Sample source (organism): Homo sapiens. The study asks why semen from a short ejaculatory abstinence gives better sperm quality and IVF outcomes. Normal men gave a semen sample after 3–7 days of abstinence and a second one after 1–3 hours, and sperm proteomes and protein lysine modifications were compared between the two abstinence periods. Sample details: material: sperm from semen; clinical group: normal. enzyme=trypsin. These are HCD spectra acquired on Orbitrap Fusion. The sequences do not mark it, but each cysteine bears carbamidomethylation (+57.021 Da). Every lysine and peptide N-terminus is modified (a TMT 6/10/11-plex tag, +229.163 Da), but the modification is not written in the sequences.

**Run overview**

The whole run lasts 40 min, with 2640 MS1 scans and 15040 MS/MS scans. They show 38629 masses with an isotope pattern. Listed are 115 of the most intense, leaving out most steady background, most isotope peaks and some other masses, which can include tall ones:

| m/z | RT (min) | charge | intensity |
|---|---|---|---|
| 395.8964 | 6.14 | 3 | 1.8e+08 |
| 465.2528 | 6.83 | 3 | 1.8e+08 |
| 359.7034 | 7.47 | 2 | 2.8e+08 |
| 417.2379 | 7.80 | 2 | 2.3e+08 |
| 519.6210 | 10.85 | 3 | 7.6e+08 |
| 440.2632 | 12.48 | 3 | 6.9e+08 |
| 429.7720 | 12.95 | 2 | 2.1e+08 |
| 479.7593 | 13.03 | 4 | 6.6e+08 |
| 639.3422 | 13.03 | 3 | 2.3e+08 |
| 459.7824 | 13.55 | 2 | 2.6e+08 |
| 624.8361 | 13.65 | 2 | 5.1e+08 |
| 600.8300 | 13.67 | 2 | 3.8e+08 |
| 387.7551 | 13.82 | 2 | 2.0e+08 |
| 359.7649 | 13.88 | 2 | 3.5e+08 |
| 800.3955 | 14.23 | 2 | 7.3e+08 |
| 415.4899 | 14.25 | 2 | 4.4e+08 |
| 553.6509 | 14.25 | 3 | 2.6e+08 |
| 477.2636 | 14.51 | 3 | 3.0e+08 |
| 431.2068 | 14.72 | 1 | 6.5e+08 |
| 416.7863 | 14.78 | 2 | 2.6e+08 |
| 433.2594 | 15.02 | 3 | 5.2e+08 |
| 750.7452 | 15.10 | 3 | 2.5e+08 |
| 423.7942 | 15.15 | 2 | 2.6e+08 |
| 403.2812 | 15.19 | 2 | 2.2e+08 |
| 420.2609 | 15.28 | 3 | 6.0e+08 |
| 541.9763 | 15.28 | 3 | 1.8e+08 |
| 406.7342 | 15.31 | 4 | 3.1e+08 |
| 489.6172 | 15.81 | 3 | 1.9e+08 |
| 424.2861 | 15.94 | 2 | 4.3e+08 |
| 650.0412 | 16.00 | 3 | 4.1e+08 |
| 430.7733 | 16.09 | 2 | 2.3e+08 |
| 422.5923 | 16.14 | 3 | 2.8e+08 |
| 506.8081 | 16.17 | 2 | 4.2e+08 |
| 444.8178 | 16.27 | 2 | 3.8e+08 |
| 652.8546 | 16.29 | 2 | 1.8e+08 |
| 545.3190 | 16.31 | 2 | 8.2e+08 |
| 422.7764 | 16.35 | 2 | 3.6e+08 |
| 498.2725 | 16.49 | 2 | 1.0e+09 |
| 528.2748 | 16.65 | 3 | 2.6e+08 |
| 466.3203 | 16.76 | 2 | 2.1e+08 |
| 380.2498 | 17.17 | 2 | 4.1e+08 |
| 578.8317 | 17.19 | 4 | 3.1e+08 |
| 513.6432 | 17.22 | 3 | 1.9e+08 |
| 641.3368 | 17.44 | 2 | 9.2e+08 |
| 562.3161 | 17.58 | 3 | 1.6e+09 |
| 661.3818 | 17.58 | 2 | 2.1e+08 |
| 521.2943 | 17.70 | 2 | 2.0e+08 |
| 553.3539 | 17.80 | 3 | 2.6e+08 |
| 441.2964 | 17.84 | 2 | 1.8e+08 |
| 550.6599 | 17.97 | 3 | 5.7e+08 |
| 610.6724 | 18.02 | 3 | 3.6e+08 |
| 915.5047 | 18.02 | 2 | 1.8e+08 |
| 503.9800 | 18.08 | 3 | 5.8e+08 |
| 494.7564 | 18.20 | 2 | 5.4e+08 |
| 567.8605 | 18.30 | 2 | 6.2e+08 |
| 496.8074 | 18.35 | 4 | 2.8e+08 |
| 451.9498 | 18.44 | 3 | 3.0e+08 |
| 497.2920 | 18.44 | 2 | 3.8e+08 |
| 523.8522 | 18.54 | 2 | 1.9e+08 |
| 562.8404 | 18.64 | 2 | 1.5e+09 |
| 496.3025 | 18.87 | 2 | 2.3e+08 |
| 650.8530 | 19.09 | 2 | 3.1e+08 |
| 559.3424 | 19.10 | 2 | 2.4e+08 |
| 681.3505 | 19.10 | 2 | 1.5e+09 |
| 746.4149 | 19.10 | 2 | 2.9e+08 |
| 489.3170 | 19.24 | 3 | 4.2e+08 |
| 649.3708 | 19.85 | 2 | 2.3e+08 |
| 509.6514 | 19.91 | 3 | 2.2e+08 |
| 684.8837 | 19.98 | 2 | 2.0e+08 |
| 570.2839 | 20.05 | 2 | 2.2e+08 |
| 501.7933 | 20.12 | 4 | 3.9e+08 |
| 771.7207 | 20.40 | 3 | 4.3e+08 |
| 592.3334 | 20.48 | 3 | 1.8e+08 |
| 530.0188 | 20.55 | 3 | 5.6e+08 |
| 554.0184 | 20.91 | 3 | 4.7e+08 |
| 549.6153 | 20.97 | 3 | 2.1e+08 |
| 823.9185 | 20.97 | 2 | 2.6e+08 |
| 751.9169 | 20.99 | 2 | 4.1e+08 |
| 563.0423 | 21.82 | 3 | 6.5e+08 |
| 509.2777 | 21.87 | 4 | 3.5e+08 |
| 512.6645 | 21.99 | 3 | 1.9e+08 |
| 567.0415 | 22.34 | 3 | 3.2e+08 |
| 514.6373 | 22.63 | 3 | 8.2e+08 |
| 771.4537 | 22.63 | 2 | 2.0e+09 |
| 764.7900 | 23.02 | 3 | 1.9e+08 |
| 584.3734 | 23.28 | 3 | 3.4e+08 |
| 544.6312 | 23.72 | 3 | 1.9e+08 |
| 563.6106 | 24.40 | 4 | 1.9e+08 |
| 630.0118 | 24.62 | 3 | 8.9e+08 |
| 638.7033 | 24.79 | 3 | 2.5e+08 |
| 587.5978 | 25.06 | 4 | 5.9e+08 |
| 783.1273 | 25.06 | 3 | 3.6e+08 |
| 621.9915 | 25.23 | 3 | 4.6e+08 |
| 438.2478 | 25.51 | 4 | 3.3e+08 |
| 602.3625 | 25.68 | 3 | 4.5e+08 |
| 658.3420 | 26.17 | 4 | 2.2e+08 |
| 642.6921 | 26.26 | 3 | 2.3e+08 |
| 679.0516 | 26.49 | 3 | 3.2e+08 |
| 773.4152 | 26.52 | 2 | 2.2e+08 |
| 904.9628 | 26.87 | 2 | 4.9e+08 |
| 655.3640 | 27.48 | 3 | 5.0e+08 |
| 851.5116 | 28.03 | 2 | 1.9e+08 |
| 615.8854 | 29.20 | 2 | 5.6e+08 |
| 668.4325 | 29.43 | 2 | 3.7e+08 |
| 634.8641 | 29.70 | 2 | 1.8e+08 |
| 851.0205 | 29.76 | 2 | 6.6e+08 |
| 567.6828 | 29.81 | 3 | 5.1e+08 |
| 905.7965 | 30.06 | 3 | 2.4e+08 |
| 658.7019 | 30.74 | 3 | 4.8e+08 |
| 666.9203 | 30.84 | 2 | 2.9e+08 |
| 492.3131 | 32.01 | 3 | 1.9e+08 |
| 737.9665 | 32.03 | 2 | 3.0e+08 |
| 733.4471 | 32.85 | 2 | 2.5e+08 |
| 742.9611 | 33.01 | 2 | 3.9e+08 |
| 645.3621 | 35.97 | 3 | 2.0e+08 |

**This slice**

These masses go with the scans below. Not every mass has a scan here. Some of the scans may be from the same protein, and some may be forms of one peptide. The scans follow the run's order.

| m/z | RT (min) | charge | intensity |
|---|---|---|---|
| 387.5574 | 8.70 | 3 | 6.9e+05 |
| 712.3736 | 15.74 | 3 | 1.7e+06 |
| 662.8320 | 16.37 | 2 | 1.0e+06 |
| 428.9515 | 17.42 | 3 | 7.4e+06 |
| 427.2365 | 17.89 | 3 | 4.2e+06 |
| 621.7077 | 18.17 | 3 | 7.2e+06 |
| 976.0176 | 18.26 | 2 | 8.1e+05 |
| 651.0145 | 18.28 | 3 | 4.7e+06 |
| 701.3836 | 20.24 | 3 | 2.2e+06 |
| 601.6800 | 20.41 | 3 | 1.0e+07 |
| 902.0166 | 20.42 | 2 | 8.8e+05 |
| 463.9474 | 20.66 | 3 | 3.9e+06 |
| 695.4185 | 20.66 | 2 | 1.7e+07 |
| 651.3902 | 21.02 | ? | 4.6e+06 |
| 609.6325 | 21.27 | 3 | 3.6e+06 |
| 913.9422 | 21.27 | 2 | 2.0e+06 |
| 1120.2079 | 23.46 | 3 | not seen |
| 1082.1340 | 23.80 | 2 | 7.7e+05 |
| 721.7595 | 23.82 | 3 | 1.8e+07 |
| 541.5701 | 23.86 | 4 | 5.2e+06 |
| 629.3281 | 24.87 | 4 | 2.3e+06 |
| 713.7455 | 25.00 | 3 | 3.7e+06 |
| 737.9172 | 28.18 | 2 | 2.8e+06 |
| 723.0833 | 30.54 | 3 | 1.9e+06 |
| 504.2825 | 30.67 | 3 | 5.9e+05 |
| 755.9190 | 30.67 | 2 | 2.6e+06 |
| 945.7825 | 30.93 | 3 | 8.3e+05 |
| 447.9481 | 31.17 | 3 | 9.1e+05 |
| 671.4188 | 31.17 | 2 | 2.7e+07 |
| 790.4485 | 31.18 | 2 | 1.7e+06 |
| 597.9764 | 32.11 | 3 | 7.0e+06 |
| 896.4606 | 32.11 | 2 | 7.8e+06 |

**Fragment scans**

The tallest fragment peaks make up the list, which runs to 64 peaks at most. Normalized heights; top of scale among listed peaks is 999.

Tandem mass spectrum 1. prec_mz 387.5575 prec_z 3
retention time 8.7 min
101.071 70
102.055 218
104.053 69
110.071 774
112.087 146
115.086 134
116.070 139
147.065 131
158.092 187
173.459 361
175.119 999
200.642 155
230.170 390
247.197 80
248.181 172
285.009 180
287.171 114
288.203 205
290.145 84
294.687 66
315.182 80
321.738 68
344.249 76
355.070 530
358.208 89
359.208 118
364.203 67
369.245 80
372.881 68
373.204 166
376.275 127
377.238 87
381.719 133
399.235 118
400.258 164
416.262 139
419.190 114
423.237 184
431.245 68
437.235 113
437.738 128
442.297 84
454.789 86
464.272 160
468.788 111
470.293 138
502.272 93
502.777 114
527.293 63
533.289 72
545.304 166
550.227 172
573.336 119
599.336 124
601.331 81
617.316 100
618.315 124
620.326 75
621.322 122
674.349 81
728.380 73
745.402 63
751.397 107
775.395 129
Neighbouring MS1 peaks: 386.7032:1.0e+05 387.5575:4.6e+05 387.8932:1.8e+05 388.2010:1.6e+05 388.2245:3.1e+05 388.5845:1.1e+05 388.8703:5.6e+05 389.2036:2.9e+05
Peptide call: RTEEQLR
Match confidence: very high, 99%
Marked peaks:
175.12 y1
230.17 intact tag
102.06 E immonium
288.20 y2
158.09 y1-NH3
373.20 b4(2+)
545.30 y4
112.09 R-NH3 immonium
416.26 y3
470.29 b2-NH3
775.40 y6
599.34 b3-NH3
399.24 y3-NH3
437.24 b5(2+)
674.35 y5
728.38 b4-NH3
101.07 Q immonium
364.20 b4-H2O(2+)
527.29 y4-H2O
745.40 b4

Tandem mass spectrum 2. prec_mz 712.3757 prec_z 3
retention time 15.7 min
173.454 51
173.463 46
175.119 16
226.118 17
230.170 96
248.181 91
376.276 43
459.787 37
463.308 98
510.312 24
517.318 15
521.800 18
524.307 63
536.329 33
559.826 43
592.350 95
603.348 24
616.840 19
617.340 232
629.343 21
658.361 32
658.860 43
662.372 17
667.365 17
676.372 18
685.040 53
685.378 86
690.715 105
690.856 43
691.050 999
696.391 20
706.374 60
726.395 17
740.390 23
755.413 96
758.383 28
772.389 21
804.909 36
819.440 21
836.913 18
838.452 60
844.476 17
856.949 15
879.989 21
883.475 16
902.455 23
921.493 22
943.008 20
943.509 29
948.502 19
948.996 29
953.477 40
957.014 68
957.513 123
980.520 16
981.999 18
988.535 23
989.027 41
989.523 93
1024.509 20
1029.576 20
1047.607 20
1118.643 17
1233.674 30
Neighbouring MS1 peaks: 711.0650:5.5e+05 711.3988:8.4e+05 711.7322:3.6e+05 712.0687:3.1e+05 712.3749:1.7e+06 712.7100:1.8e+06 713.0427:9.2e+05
Peptide call: KTTEEADM(+15.99)YESK
Match confidence: very high, 99%
Marked peaks:
617.34 b7(2+)
463.31 y2
230.17 intact tag
755.41 y4
592.35 y3
524.31 b5(2+)
838.45 y5-CH4SO
706.37 precursor-H2O(3+)
376.28 y1
690.86 b8(2+)
559.83 b6(2+)
953.48 y6-CH4SO
459.79 b4(2+)
1233.67 b7
902.46 y5
772.39 b9(2+)
1024.51 y7-CH4SO
1047.61 b5
836.91 b10(2+)
1118.64 b6

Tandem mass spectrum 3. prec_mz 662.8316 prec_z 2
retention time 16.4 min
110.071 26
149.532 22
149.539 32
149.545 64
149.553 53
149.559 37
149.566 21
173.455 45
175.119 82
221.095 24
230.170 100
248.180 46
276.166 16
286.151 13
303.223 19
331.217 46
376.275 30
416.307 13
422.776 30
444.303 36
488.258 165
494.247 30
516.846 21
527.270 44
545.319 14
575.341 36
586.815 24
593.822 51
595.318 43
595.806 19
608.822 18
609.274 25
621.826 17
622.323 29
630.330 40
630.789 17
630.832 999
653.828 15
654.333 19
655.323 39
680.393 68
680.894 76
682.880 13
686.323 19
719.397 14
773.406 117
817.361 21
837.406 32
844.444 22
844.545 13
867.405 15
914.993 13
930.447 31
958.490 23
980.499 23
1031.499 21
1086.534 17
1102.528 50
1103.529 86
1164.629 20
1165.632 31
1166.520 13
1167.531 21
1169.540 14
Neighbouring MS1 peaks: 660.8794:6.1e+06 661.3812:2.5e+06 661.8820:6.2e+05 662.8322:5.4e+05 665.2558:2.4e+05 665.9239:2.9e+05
Peptide call: TLMM(+15.99)DANQR
Match confidence: high, 85%
Other candidates: TLM(+15.99)MDANQR - very low, 5%
Marked peaks (top candidate):
630.83 precursor-CH4SO(2+)
488.26 y4
773.41 b5-CH4SO
230.17 intact tag
175.12 y1
331.22 b1
444.30 b2
575.34 b3
837.41 b5
930.45 y8-CH4SO
958.49 b7-CH4SO
844.44 b6-CH4SO
817.36 y7-CH4SO
686.32 y6-CH4SO
303.22 a1
654.33 precursor-H2O(2+) iso1
653.83 precursor-H2O(2+)
416.31 a2
286.15 y2-NH3

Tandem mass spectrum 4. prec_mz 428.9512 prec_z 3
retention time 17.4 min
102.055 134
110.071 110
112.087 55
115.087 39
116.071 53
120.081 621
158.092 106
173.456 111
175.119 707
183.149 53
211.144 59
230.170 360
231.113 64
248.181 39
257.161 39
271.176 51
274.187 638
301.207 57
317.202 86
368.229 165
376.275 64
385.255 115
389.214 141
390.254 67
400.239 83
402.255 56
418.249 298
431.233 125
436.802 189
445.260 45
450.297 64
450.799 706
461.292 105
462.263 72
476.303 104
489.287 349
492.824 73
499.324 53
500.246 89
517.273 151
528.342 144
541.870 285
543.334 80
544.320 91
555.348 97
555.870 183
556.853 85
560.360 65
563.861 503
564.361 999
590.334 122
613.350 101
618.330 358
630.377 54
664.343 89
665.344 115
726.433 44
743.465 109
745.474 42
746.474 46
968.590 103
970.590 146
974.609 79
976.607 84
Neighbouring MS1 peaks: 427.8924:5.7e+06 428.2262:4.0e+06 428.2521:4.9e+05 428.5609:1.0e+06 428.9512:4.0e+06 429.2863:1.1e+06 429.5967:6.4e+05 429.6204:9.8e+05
Peptide call: AELKPLR
Match confidence: low, 60%
Marked peaks:
175.12 y1
450.80 b4(2+)
230.17 intact tag
555.87 b6(2+)
368.23 y3-NH3
102.06 E immonium
385.26 y3
158.09 y1-NH3
543.33 b3
492.82 y6(2+)
301.21 b1
402.26 a2
112.09 R-NH3 immonium
499.32 b5(2+)
271.18 y2-NH3
Likely interfering peptide: STAEFQDVR/3 at m/z 427.89, with y2 274.19, y3 389.21, b2 418.25, b3 489.29, y4 517.27, b4 618.33, y5 664.34

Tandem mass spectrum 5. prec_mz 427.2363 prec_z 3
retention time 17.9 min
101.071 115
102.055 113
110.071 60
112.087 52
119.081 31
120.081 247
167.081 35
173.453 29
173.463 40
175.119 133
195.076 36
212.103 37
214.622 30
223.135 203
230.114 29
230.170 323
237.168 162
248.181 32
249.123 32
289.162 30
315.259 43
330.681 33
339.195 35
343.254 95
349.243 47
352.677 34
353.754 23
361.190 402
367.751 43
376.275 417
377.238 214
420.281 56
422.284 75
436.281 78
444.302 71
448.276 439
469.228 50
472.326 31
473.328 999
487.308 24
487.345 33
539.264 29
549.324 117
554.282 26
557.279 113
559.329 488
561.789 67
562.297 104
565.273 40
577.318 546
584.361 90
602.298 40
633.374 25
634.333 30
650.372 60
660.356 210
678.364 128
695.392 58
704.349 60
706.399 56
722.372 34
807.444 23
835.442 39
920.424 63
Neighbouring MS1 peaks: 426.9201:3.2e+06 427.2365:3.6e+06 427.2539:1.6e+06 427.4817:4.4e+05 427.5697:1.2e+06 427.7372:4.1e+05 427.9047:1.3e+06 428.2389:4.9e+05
Peptide call: ITDFENRR
Match confidence: very high, 99%
Marked peaks:
559.33 b3
361.19 y5(2+)
230.17 intact tag
120.08 F immonium
223.14 y3(2+)
175.12 y1
557.28 y4-NH3
102.06 E immonium
343.25 b1
444.30 b2
920.42 y7-NH3
704.35 y5-NH3
706.40 b4
112.09 R-NH3 immonium
469.23 y7(2+)
315.26 a1
835.44 b5
352.68 y5-NH3(2+)
214.62 y3-NH3(2+)
807.44 a5

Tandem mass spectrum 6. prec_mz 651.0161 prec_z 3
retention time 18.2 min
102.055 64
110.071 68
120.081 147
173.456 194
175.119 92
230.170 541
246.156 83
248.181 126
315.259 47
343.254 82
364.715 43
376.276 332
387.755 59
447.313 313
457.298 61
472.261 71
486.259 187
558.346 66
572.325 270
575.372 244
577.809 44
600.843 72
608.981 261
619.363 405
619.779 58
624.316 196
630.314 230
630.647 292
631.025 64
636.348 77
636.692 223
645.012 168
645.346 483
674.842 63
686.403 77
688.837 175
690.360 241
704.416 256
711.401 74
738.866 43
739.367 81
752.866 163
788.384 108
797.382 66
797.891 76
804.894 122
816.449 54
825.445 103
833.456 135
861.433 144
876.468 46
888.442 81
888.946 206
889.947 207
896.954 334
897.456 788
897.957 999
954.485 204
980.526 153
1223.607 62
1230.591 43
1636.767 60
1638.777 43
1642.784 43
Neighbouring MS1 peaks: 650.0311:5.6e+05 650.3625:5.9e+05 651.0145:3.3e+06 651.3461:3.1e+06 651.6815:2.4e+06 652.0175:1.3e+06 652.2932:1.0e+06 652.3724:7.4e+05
Peptide call: LNDRNEFEEQAK
Match confidence: very high, 99%
Marked peaks:
230.17 intact tag
376.28 y1
447.31 y2
572.33 b3
704.42 y4
575.37 y3
690.36 y9(2+)
954.49 b6-NH3
624.32 b8(2+)
486.26 b6(2+)
688.84 b9(2+)
645.01 precursor-H2O(3+)
752.87 b10(2+)
980.53 y6
120.08 F immonium
833.46 y5
804.89 y11(2+)
788.38 b11(2+)
825.45 b5-NH3
343.25 b1
739.37 y10-NH3(2+)
686.40 y4-H2O
711.40 b4-NH3
558.35 y3-NH3
102.06 E immonium
1223.61 y8
457.30 b2
315.26 a1
738.87 y10-H2O(2+)
1230.59 b8-NH3
364.72 b4(2+)

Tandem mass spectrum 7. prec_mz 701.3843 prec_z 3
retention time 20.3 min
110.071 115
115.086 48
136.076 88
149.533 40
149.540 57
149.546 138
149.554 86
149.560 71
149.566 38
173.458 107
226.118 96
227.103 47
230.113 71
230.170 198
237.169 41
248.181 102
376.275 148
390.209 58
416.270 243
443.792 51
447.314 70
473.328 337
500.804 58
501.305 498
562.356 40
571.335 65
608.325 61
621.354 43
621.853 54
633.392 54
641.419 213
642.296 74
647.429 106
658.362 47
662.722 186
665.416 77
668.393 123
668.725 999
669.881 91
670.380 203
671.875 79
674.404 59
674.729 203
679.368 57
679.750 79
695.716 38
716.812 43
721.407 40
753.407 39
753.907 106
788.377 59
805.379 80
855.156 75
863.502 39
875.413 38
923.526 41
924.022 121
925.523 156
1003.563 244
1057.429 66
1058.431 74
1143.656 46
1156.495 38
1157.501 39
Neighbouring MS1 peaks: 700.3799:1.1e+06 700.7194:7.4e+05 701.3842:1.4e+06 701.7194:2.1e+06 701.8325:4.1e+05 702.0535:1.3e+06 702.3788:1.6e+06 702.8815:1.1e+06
Peptide call: none found

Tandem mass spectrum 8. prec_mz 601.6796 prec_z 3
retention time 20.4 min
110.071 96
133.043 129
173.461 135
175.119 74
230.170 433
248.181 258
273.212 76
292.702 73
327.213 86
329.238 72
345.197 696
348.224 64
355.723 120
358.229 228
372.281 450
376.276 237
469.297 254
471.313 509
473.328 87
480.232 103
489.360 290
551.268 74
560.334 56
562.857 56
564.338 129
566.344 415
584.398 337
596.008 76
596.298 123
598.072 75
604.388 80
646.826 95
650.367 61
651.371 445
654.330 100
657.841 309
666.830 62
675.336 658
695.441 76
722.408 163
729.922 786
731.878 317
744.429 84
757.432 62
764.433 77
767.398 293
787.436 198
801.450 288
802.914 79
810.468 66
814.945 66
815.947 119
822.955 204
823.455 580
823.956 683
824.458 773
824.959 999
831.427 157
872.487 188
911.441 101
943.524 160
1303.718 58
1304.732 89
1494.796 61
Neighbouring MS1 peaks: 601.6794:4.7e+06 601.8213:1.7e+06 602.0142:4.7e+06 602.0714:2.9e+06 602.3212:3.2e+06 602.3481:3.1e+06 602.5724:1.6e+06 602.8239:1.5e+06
Peptide call: N(+0.98)GNYYKDIK
Match confidence: very high, 98%
Marked peaks:
729.92 y8(2+)
345.20 b1
230.17 intact tag
657.84 b7(2+)
489.36 y2
376.28 y1
604.39 y3
596.01 precursor-NH3(3+)
562.86 y5(2+)

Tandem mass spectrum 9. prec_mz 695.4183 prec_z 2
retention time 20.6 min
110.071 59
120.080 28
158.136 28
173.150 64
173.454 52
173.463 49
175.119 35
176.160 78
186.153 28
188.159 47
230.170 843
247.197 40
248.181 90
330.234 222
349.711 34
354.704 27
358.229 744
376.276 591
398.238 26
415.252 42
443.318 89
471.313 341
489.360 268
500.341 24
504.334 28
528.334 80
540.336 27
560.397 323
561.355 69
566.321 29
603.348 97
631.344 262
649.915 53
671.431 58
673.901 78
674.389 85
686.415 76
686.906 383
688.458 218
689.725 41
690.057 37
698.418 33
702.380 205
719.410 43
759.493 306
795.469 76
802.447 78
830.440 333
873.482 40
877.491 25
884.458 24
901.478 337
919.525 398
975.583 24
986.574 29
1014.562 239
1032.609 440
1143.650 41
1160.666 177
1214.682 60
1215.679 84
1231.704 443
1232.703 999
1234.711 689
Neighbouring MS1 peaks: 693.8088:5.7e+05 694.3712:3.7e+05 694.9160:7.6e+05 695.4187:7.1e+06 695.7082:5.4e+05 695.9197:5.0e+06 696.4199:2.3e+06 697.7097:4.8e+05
Peptide call: QLCAQALK
Match confidence: very high, 99%
Marked peaks:
230.17 intact tag
358.23 b1
376.28 y1
1032.61 y7
919.53 y6
686.91 precursor-NH3(2+)
471.31 b2
901.48 b6
830.44 b5
560.40 y3
759.49 y5
489.36 y2
631.34 b3
1014.56 b7
330.23 a1
688.46 y4
702.38 b4
603.35 a3
443.32 a2
674.39 a4
802.45 a5
686.42 precursor-H2O(2+)
671.43 y4-NH3
873.48 a6
884.46 b6-NH3

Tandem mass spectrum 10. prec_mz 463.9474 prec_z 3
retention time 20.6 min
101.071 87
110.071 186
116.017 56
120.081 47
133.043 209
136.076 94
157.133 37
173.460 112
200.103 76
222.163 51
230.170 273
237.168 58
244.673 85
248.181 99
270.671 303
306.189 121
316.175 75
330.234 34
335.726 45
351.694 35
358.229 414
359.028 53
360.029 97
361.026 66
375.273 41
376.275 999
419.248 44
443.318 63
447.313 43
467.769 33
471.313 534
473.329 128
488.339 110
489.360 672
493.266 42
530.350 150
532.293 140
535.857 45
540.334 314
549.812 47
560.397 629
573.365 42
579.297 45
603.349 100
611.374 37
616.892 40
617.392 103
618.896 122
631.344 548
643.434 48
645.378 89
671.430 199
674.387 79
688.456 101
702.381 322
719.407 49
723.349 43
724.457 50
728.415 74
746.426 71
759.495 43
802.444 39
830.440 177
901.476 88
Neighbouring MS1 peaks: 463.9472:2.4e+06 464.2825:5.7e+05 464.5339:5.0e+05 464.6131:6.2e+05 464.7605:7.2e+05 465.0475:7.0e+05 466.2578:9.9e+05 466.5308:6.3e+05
The same neutral mass as scan 9, at another charge and at about the same time. Shared peaks include scan 9's b4, b5, b6, y1, y2, y3, y4 and y5.
Peptide call: QLCAQALK
Match confidence: very high, 99%
Marked peaks:
376.28 y1
489.36 y2
560.40 y3
631.34 b3
471.31 b2
358.23 b1
702.38 b4
230.17 intact tag
133.04 C(cam) immonium
671.43 y4-NH3
830.44 b5
688.46 y4
603.35 a3
901.48 b6
101.07 Q immonium
674.39 a4
200.10 internal-AQ
443.32 a2
759.50 y5
802.44 a5
330.23 a1

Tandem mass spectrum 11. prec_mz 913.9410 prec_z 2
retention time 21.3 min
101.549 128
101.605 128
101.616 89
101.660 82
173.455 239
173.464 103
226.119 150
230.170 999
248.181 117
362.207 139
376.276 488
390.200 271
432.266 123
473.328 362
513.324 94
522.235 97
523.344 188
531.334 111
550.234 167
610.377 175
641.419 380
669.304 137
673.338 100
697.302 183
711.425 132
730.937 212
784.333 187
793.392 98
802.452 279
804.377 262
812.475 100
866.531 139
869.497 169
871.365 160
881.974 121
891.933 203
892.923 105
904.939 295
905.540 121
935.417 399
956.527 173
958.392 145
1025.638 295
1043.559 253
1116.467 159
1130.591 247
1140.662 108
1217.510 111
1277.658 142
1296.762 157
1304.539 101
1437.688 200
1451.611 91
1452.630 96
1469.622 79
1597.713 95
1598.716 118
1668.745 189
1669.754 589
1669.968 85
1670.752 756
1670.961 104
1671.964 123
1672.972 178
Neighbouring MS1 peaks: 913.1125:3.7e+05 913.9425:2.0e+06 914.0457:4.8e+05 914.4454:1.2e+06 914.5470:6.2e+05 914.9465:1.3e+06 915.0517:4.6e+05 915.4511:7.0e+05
Peptide call: CCFSSSGTTSFK
Match confidence: very high, 99%
Marked peaks:
230.17 intact tag
376.28 y1
904.94 precursor-H2O(2+)
390.20 b1
1043.56 y8
1130.59 y9
1437.69 y11
523.34 y2
784.33 b4
697.30 b3
610.38 y3
956.53 y7
869.50 y6
550.23 b2
871.37 b5
1116.47 b8
958.39 b6
1277.66 y10
362.21 a1
669.30 a3
711.43 y4
1217.51 b9
1304.54 b10
812.48 y5
522.24 a2
1451.61 b11

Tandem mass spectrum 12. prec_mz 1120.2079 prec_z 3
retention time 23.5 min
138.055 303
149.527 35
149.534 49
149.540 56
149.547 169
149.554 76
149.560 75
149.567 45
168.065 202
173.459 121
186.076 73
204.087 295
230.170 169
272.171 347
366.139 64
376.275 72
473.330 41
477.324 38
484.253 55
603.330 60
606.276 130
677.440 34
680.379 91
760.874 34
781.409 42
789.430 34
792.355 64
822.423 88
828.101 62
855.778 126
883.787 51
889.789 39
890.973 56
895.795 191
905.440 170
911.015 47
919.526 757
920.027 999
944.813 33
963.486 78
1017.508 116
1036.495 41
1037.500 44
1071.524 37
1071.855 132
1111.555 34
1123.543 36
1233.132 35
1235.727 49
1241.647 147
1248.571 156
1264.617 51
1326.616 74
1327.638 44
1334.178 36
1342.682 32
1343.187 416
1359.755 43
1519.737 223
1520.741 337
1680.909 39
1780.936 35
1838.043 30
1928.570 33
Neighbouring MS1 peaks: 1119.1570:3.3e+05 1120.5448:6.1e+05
Peptide call: TCDWLPKPN(+876.32)MSASCK
Match confidence: high, 90%
Marked peaks:
1343.19 Y1(2+)
138.06 HexNAc fragment oxonium
204.09 HexNAc oxonium
168.07 HexNAc-2H2O oxonium
895.80 Y1(3+)
905.44 b5
230.17 intact tag
1241.65 Y0(2+)
1071.86 Y4(3+) iso1
606.28 b3
1017.51 Y3(3+)
680.38 b7(2+)
963.49 Y2(3+)
186.08 HexNAc-H2O oxonium
376.28 y1
366.14 HexHexNAc oxonium
792.36 b4
828.10 Y0(3+)
1359.76 b7
781.41 y5
1071.52 Y4(3+)
1123.54 y8
789.43 y10(2+)

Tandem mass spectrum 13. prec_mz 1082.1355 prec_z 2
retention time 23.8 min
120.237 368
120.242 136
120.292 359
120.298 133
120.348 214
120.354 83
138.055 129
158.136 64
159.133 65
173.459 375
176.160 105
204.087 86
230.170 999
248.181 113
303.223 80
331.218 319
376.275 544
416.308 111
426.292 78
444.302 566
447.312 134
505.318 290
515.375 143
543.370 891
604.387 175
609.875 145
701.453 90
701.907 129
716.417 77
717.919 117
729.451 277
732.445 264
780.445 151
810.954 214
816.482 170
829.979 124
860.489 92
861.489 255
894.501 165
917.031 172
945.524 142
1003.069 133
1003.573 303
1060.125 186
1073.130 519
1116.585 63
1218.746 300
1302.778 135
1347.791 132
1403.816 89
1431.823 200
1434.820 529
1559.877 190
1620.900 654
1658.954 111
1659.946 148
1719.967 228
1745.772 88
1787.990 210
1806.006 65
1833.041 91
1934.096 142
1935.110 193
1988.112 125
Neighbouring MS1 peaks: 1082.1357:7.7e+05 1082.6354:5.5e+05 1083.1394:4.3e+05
Peptide call: TLVWSEKEQVEK
Match confidence: very high, 99%
Marked peaks:
230.17 intact tag
543.37 b3
1620.90 y9
444.30 b2
376.28 y1
1434.82 y8
1073.13 precursor-H2O(2+)
331.22 b1
1218.75 y6
505.32 y2
729.45 b4
732.45 y4
861.49 y5
1719.97 y10
810.95 y9(2+)
1787.99 b11
1431.82 b8
1559.88 b9
604.39 y3
917.03 y11(2+)
816.48 b5
894.50 b11(2+)
780.45 b9(2+)
1659.95 b10 iso1
609.88 y6(2+)
515.38 a3
945.52 b6
1302.78 b7
1347.79 y7
829.98 b10(2+)
717.92 y8(2+)
1658.95 b10
416.31 a2
860.49 y10(2+)
1833.04 y11
701.45 a4
303.22 a1
426.29 b2-H2O
716.42 b8(2+)

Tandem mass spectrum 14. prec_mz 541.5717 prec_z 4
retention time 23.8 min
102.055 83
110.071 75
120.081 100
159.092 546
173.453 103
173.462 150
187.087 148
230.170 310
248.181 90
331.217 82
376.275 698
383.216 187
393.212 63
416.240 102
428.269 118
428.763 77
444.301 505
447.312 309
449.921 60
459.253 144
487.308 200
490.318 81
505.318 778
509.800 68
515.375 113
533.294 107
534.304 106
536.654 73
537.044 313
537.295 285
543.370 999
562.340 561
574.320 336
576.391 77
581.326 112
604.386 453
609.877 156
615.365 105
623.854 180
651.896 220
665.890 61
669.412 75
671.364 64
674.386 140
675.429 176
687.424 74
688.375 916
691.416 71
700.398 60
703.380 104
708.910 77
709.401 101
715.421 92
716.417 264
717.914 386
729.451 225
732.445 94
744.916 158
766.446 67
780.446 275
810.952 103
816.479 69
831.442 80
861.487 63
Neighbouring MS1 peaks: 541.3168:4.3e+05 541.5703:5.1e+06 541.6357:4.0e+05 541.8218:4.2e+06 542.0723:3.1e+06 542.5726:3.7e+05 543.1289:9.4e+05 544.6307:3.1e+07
The same neutral mass as scan 13, at another charge and at about the same time. Recurring here: that scan's y1, y2, y3, y4, y5, y6(2+), y8(2+) and y9(2+).
Peptide call: TLVWSEKEQVEK
Match confidence: very high, 99%
Marked peaks:
543.37 b3
505.32 y2
376.28 y1
159.09 W immonium
444.30 b2
604.39 y3
717.91 y8(2+)
230.17 intact tag
780.45 b9(2+)
716.42 b8(2+)
729.45 b4
651.90 b7(2+)
487.31 y2-H2O
609.88 y6(2+)
515.38 a3
615.37 internal-KEQ
703.38 internal-SEKE
810.95 y9(2+)
709.40 y8-NH3(2+)
732.45 y4
715.42 y4-NH3
102.06 E immonium
331.22 b1
708.91 y8-H2O(2+)
816.48 b5
861.49 y5
665.89 y7-NH3(2+)

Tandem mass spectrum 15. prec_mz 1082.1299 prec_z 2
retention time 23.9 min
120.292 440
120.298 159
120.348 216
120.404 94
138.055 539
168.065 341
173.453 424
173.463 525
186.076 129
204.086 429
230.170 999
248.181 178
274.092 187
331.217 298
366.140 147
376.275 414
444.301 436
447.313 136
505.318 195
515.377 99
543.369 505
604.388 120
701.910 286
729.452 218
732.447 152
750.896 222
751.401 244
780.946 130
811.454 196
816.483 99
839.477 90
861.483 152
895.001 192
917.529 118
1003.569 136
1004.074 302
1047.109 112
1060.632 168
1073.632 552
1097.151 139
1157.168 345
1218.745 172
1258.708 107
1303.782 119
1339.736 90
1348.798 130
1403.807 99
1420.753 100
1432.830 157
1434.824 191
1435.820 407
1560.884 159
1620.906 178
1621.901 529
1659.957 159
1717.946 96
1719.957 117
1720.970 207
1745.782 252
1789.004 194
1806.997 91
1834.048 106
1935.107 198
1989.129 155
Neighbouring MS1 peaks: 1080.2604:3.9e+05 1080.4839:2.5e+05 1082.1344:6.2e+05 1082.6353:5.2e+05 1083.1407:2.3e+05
Same precursor as scan 13 and at about the same time. Recurring here: scan 13's y2, y3, y4, y5, y6, y8, y9 and y10.
Peptide call: TLVWSEKEQVEK
Match confidence: high, 90%
Marked peaks:
230.17 intact tag
1073.63 precursor-NH3(2+)
543.37 b3
444.30 b2
376.28 y1
331.22 b1
729.45 b4
1720.97 y10 iso1
505.32 y2
1434.82 y8
1620.91 y9
1218.75 y6
732.45 y4
861.48 y5
604.39 y3
1719.96 y10
515.38 a3
816.48 b5

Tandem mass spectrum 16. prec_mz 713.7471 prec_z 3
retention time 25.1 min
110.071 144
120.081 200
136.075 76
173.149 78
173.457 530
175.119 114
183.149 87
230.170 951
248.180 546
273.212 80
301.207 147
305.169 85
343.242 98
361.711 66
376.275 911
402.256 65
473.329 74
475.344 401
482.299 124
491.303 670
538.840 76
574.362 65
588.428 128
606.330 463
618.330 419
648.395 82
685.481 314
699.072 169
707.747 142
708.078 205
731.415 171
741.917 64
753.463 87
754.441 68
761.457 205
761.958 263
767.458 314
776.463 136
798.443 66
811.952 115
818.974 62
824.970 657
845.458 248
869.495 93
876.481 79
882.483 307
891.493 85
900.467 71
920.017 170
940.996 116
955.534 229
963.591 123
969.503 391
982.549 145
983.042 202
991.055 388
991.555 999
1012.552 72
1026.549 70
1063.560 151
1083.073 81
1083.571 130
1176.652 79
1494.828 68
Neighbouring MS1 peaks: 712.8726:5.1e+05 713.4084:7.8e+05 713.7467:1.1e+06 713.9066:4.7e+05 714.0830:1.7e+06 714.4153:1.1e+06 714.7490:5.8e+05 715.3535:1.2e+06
Peptide call: ATTDLNFALKN(+0.98)DK
Match confidence: very high, 99%
Marked peaks:
230.17 intact tag
376.28 y1
491.30 y2
824.97 b11(2+)
606.33 y3
618.33 b4
767.46 b10(2+)
882.48 b12(2+)
761.96 y9(2+) iso1
845.46 b6
708.08 precursor-NH3(3+)
761.46 y9(2+)
120.08 F immonium
731.42 b5
920.02 y12(2+)
1063.56 b8
301.21 b1
707.75 precursor-H2O(3+)
482.30 y4(2+)
963.59 y4
869.50 y11(2+)
273.21 a1
1176.65 b9
538.84 y5(2+)
574.36 y6(2+)
402.26 b2
818.97 y10(2+)

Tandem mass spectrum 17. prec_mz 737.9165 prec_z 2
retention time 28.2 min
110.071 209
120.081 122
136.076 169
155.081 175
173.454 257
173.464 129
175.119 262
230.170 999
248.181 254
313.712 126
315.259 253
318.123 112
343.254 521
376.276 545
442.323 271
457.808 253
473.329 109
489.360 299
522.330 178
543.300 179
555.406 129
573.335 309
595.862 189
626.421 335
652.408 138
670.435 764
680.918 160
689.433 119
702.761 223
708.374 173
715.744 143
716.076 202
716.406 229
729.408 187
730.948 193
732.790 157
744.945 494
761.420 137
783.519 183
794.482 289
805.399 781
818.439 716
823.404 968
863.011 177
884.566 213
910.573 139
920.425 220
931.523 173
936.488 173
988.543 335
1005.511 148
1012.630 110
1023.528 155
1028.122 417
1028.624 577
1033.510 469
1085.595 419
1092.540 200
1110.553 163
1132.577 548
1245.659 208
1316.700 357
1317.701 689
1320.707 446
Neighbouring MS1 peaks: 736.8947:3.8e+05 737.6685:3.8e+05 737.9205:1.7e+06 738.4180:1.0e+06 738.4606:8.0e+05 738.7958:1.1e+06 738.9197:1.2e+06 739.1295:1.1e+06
Peptide call: LVLDLTQQCR
Match confidence: very high, 99%
Marked peaks:
230.17 intact tag
805.40 y6
670.44 b4
1132.58 y9
343.25 b1
1033.51 y8
442.32 b2
175.12 y1
315.26 a1
920.43 y7
884.57 b6
729.41 precursor-NH3(2+)
783.52 b5
555.41 b3
318.12 y2-NH3
1012.63 b7

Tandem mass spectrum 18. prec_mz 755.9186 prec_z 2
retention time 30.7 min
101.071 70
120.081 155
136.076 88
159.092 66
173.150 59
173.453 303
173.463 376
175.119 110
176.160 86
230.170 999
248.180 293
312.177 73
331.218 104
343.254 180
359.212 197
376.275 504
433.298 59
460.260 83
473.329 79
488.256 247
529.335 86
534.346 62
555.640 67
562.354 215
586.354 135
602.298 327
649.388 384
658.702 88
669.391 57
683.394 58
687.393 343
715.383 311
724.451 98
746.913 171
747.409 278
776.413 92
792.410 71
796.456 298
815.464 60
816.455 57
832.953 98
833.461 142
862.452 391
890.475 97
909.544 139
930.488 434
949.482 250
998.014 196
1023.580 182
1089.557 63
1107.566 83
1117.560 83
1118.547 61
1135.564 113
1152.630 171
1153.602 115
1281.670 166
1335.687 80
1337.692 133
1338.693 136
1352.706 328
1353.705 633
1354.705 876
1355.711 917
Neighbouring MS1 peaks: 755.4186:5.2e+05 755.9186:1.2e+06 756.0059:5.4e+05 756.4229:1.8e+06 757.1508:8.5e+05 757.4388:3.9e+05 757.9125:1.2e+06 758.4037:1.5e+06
Peptide call: EENLFSWK
Match confidence: very high, 99%
Marked peaks:
230.17 intact tag
376.28 y1
862.45 b5
649.39 y3
687.39 a4
602.30 b3
715.38 b4
796.46 y4
747.41 precursor-NH3(2+)
949.48 b6
488.26 b2
562.35 y2
359.21 b1
1023.58 y6
1152.63 y7
746.91 precursor-H2O(2+)
120.08 F immonium
909.54 y5
1135.56 b7
331.22 a1
1107.57 a7
1117.56 b7-H2O
460.26 a2
159.09 W immonium
1118.55 b7-NH3

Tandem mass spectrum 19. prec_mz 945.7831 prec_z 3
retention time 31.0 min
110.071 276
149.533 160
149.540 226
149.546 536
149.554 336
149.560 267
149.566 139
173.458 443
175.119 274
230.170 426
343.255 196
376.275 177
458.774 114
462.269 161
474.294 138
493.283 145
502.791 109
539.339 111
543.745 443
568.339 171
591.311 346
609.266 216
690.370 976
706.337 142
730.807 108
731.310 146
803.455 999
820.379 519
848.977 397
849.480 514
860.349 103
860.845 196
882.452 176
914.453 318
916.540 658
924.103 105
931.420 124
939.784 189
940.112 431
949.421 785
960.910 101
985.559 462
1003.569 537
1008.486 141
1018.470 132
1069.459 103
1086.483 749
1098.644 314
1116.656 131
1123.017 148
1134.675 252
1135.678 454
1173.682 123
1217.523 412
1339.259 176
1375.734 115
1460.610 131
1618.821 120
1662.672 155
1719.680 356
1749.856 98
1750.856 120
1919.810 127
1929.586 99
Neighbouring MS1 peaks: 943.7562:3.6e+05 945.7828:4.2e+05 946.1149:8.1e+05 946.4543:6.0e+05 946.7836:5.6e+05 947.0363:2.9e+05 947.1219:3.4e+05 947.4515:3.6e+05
Peptide call: IMTDIISIGSDNEMHENDESVTR
Match confidence: very high, 99%
Marked peaks:
803.46 b5
690.37 b4
949.42 y8
1086.48 y9
916.54 b6
1003.57 b7
820.38 y7
985.56 b7-H2O
543.75 y9(2+)
940.11 precursor-NH3(3+)
230.17 intact tag
1217.52 y10
1719.68 y15
591.31 y5
1098.64 b8-H2O
110.07 H immonium
175.12 y1
609.27 y10(2+)
343.26 b1
860.85 y15(2+) iso1
939.78 precursor-H2O(3+)
462.27 y4
1662.67 y14
1123.02 b18(2+)
731.31 y12(2+) iso1
706.34 y6
1008.49 b16(2+)
474.29 b2
1116.66 b8
1460.61 y12
1919.81 y17
931.42 y8-H2O
1173.68 b9
1618.82 b13
1750.86 b14 iso1
1375.73 b11
730.81 y12(2+)
1069.46 y9-NH3
860.35 y15(2+)
1749.86 b14

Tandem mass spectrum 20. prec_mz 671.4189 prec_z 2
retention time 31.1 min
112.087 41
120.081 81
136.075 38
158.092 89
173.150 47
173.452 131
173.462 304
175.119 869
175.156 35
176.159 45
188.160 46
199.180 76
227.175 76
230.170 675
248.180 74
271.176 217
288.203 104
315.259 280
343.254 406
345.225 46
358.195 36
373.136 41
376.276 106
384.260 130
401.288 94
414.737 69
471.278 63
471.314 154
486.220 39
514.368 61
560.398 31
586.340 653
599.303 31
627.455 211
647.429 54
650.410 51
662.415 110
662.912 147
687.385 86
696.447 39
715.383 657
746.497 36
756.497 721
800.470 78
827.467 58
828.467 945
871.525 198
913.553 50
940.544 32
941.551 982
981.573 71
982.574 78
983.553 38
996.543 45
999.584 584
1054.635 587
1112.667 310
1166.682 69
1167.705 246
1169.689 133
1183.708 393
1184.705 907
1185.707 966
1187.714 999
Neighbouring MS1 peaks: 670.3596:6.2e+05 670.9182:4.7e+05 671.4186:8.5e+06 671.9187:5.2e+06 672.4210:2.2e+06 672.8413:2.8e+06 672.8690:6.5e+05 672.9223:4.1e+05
Peptide call: IQDEIILLR
Match confidence: very high, 99%
Marked peaks:
941.55 b6
828.47 b5
175.12 y1
756.50 y6
230.17 intact tag
715.38 b4
586.34 b3
1054.64 b7
999.58 y8
343.25 b1
315.26 a1
271.18 y2-NH3
627.46 y5
871.53 y7
471.31 b2
662.91 precursor-NH3(2+)
384.26 y3-NH3
662.42 precursor-H2O(2+)
288.20 y2
401.29 y3
158.09 y1-NH3
687.39 a4
982.57 y8-H2O iso1
800.47 a5
227.18 internal-II
199.18 internal-II-CO
981.57 y8-H2O
514.37 y4
913.55 a6
373.14 internal-QDE
112.09 R-NH3 immonium
486.22 internal-QDEI

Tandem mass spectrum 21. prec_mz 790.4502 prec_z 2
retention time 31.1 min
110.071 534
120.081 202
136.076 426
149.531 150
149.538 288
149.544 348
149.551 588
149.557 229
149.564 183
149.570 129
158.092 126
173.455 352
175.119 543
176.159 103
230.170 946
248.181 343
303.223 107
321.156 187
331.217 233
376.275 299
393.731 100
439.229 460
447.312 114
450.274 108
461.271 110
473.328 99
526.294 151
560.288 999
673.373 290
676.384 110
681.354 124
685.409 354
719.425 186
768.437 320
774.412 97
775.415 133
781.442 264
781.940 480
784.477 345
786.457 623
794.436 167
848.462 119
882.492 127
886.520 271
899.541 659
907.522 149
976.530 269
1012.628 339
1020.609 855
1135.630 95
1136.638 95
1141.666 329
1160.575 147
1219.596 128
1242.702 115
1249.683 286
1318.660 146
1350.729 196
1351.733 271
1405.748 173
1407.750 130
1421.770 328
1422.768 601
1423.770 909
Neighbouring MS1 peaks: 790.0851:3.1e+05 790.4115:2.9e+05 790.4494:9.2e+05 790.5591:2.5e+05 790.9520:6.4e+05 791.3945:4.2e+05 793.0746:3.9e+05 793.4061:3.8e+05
Peptide call: TNDLLLLETYR
Match confidence: very high, 99%
Marked peaks:
560.29 b3
230.17 intact tag
1020.61 y8
899.54 b6
786.46 b5
175.12 y1
781.94 precursor-NH3(2+)
439.23 y3
136.08 Y immonium
1012.63 b7
1141.67 b8
768.44 b5-H2O
673.37 b4
1249.68 y10
781.44 precursor-H2O(2+)
331.22 b1
321.16 y2-NH3
794.44 y6
907.52 y7
158.09 y1-NH3
681.35 y5
1242.70 b9
303.22 a1
1136.64 y9 iso1
1135.63 y9

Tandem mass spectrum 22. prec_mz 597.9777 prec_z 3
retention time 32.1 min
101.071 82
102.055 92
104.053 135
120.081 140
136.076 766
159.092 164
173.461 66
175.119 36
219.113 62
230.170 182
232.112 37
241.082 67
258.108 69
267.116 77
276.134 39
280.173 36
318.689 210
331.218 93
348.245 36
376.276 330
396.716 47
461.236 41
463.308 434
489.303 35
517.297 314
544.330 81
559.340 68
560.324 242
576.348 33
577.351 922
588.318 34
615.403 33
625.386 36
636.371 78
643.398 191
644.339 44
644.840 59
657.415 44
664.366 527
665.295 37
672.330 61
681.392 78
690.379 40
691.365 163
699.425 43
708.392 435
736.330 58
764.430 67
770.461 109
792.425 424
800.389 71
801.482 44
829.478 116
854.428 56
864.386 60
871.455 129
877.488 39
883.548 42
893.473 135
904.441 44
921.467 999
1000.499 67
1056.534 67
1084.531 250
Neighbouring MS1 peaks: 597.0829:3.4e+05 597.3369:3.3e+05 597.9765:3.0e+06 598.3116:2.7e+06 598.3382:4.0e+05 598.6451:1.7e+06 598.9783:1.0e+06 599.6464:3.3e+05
Peptide call: TWFQEYMNSK
Match confidence: very high, 99%
Marked peaks:
921.47 b5
577.35 y3
136.08 Y immonium
664.37 b3
708.39 y4
463.31 y2
792.43 b4
376.28 y1
517.30 b2
1084.53 b6
560.32 y3-NH3
230.17 intact tag
159.09 W immonium
691.37 y4-NH3
120.08 F immonium
893.47 a5
104.05 M immonium
871.46 y5
331.22 b1
102.06 E immonium
101.07 Q immonium
636.37 a3
258.11 internal-QE
559.34 y3-H2O
764.43 a4
1056.53 a6
1000.50 y6
854.43 y5-NH3
904.44 b5-NH3
690.38 y4-H2O
276.13 internal-FQ
280.17 y3-H2O(2+)
489.30 a2

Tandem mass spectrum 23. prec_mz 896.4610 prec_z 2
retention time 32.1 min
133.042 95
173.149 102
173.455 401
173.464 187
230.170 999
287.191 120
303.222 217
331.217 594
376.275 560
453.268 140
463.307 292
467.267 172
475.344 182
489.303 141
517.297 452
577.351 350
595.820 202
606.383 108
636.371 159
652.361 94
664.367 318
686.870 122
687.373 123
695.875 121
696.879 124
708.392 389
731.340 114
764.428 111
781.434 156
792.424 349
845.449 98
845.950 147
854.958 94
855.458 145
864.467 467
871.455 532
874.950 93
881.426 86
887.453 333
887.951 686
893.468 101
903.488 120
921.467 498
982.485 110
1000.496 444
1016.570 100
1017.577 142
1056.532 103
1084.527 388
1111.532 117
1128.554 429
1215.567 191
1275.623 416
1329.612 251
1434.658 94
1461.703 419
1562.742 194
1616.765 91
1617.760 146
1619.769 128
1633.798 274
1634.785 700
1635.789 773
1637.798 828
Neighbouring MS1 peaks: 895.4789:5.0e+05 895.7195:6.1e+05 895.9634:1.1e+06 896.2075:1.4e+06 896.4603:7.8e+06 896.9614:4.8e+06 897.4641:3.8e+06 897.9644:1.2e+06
Same neutral mass as scan 22, at another charge and at about the same time. Shared peaks include that scan's b5, b6, y1, y2, y3, y4, y5 and y6.
Peptide call: TWFQEYMNSK
Match confidence: very high, 99%
Marked peaks:
230.17 intact tag
887.95 precursor-NH3(2+)
331.22 b1
376.28 y1
871.46 y5
921.47 b5
517.30 b2
1000.50 y6
1128.55 y7
1461.70 y9
1275.62 y8
708.39 y4
1084.53 b6
577.35 y3
792.42 b4
887.45 precursor-H2O(2+)
664.37 b3
463.31 y2
1329.61 b8
303.22 a1
1215.57 b7
636.37 a3
489.30 a2
1111.53 y7-NH3
764.43 a4
982.49 y6-H2O
1056.53 a6
893.47 a5

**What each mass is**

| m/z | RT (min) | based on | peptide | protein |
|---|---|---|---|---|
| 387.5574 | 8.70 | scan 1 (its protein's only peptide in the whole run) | RTEEQLR | TNFAIP3 (rests on one peptide) |
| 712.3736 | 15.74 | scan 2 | KTTEEADM(+15.99)YESK | CCDC63 |
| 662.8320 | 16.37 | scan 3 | TLMM(+15.99)DANQR (site uncertain) | ENOSF1 |
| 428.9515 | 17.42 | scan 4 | AELKPLR (uncertain) | - |
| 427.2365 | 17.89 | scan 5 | ITDFENRR | USP7 |
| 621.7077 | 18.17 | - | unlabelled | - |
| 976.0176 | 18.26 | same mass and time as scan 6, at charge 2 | LNDRNEFEEQAK | CCDC63 |
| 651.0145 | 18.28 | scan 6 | LNDRNEFEEQAK | CCDC63 |
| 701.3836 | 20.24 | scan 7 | unlabelled | - |
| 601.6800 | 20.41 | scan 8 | N(+0.98)GNYYKDIK | EQTN |
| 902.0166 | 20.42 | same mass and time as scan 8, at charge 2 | N(+0.98)GNYYKDIK | EQTN |
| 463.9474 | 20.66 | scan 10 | QLCAQALK | ENOSF1 |
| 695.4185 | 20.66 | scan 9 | QLCAQALK | ENOSF1 |
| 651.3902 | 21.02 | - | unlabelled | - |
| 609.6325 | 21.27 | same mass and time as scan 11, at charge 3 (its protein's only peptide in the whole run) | CCFSSSGTTSFK | FMR1NB (rests on one peptide) |
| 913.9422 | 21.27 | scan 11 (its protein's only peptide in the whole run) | CCFSSSGTTSFK | FMR1NB (rests on one peptide) |
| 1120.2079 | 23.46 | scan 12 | TCDWLPKPN(+876.32)MSASCK | PSAP |
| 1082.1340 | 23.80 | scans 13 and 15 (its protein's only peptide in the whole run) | TLVWSEKEQVEK | LTA4H (rests on one peptide) |
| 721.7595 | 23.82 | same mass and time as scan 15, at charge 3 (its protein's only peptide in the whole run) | TLVWSEKEQVEK | LTA4H (rests on one peptide) |
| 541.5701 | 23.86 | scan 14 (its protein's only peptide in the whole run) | TLVWSEKEQVEK | LTA4H (rests on one peptide) |
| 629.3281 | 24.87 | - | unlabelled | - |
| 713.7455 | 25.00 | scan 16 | ATTDLNFALKN(+0.98)DK | EQTN |
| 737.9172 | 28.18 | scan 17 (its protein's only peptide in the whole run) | LVLDLTQQCR | TXNDC16 (rests on one peptide) |
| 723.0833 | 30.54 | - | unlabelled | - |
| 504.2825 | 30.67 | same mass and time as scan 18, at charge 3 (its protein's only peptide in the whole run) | EENLFSWK | COIL (rests on one peptide) |
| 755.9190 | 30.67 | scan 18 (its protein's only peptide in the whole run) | EENLFSWK | COIL (rests on one peptide) |
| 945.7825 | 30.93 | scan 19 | IMTDIISIGSDNEMHENDESVTR | EQTN |
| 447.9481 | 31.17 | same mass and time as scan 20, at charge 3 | IQDEIILLR | CCDC63 |
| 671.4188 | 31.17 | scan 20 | IQDEIILLR | CCDC63 |
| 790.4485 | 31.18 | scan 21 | TNDLLLLETYR | CCDC63 |
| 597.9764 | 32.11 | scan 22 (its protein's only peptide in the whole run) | TWFQEYMNSK | NUP93 (rests on one peptide) |
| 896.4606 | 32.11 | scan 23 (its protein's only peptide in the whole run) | TWFQEYMNSK | NUP93 (rests on one peptide) |

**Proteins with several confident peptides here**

- Scans 2, 6, 20 and 21: 4 peptides of Coiled-coil domain-containing protein 63 (CCDC63, Q8NA47). These scans cover residues 270-281, 357-365, 388-399 and 454-464 of its 563 residues.
- Scans 3, 9 and 10: 2 peptides of Mitochondrial enolase superfamily member 1 (ENOSF1, Q7L5Y1). These scans cover residues 206-213 and 246-254 of its 443 residues.
- Scans 8, 16 and 19: 3 peptides of Equatorin (EQTN, Q9NQ60). These scans cover residues 58-66, 86-98 and 272-294 of its 294 residues.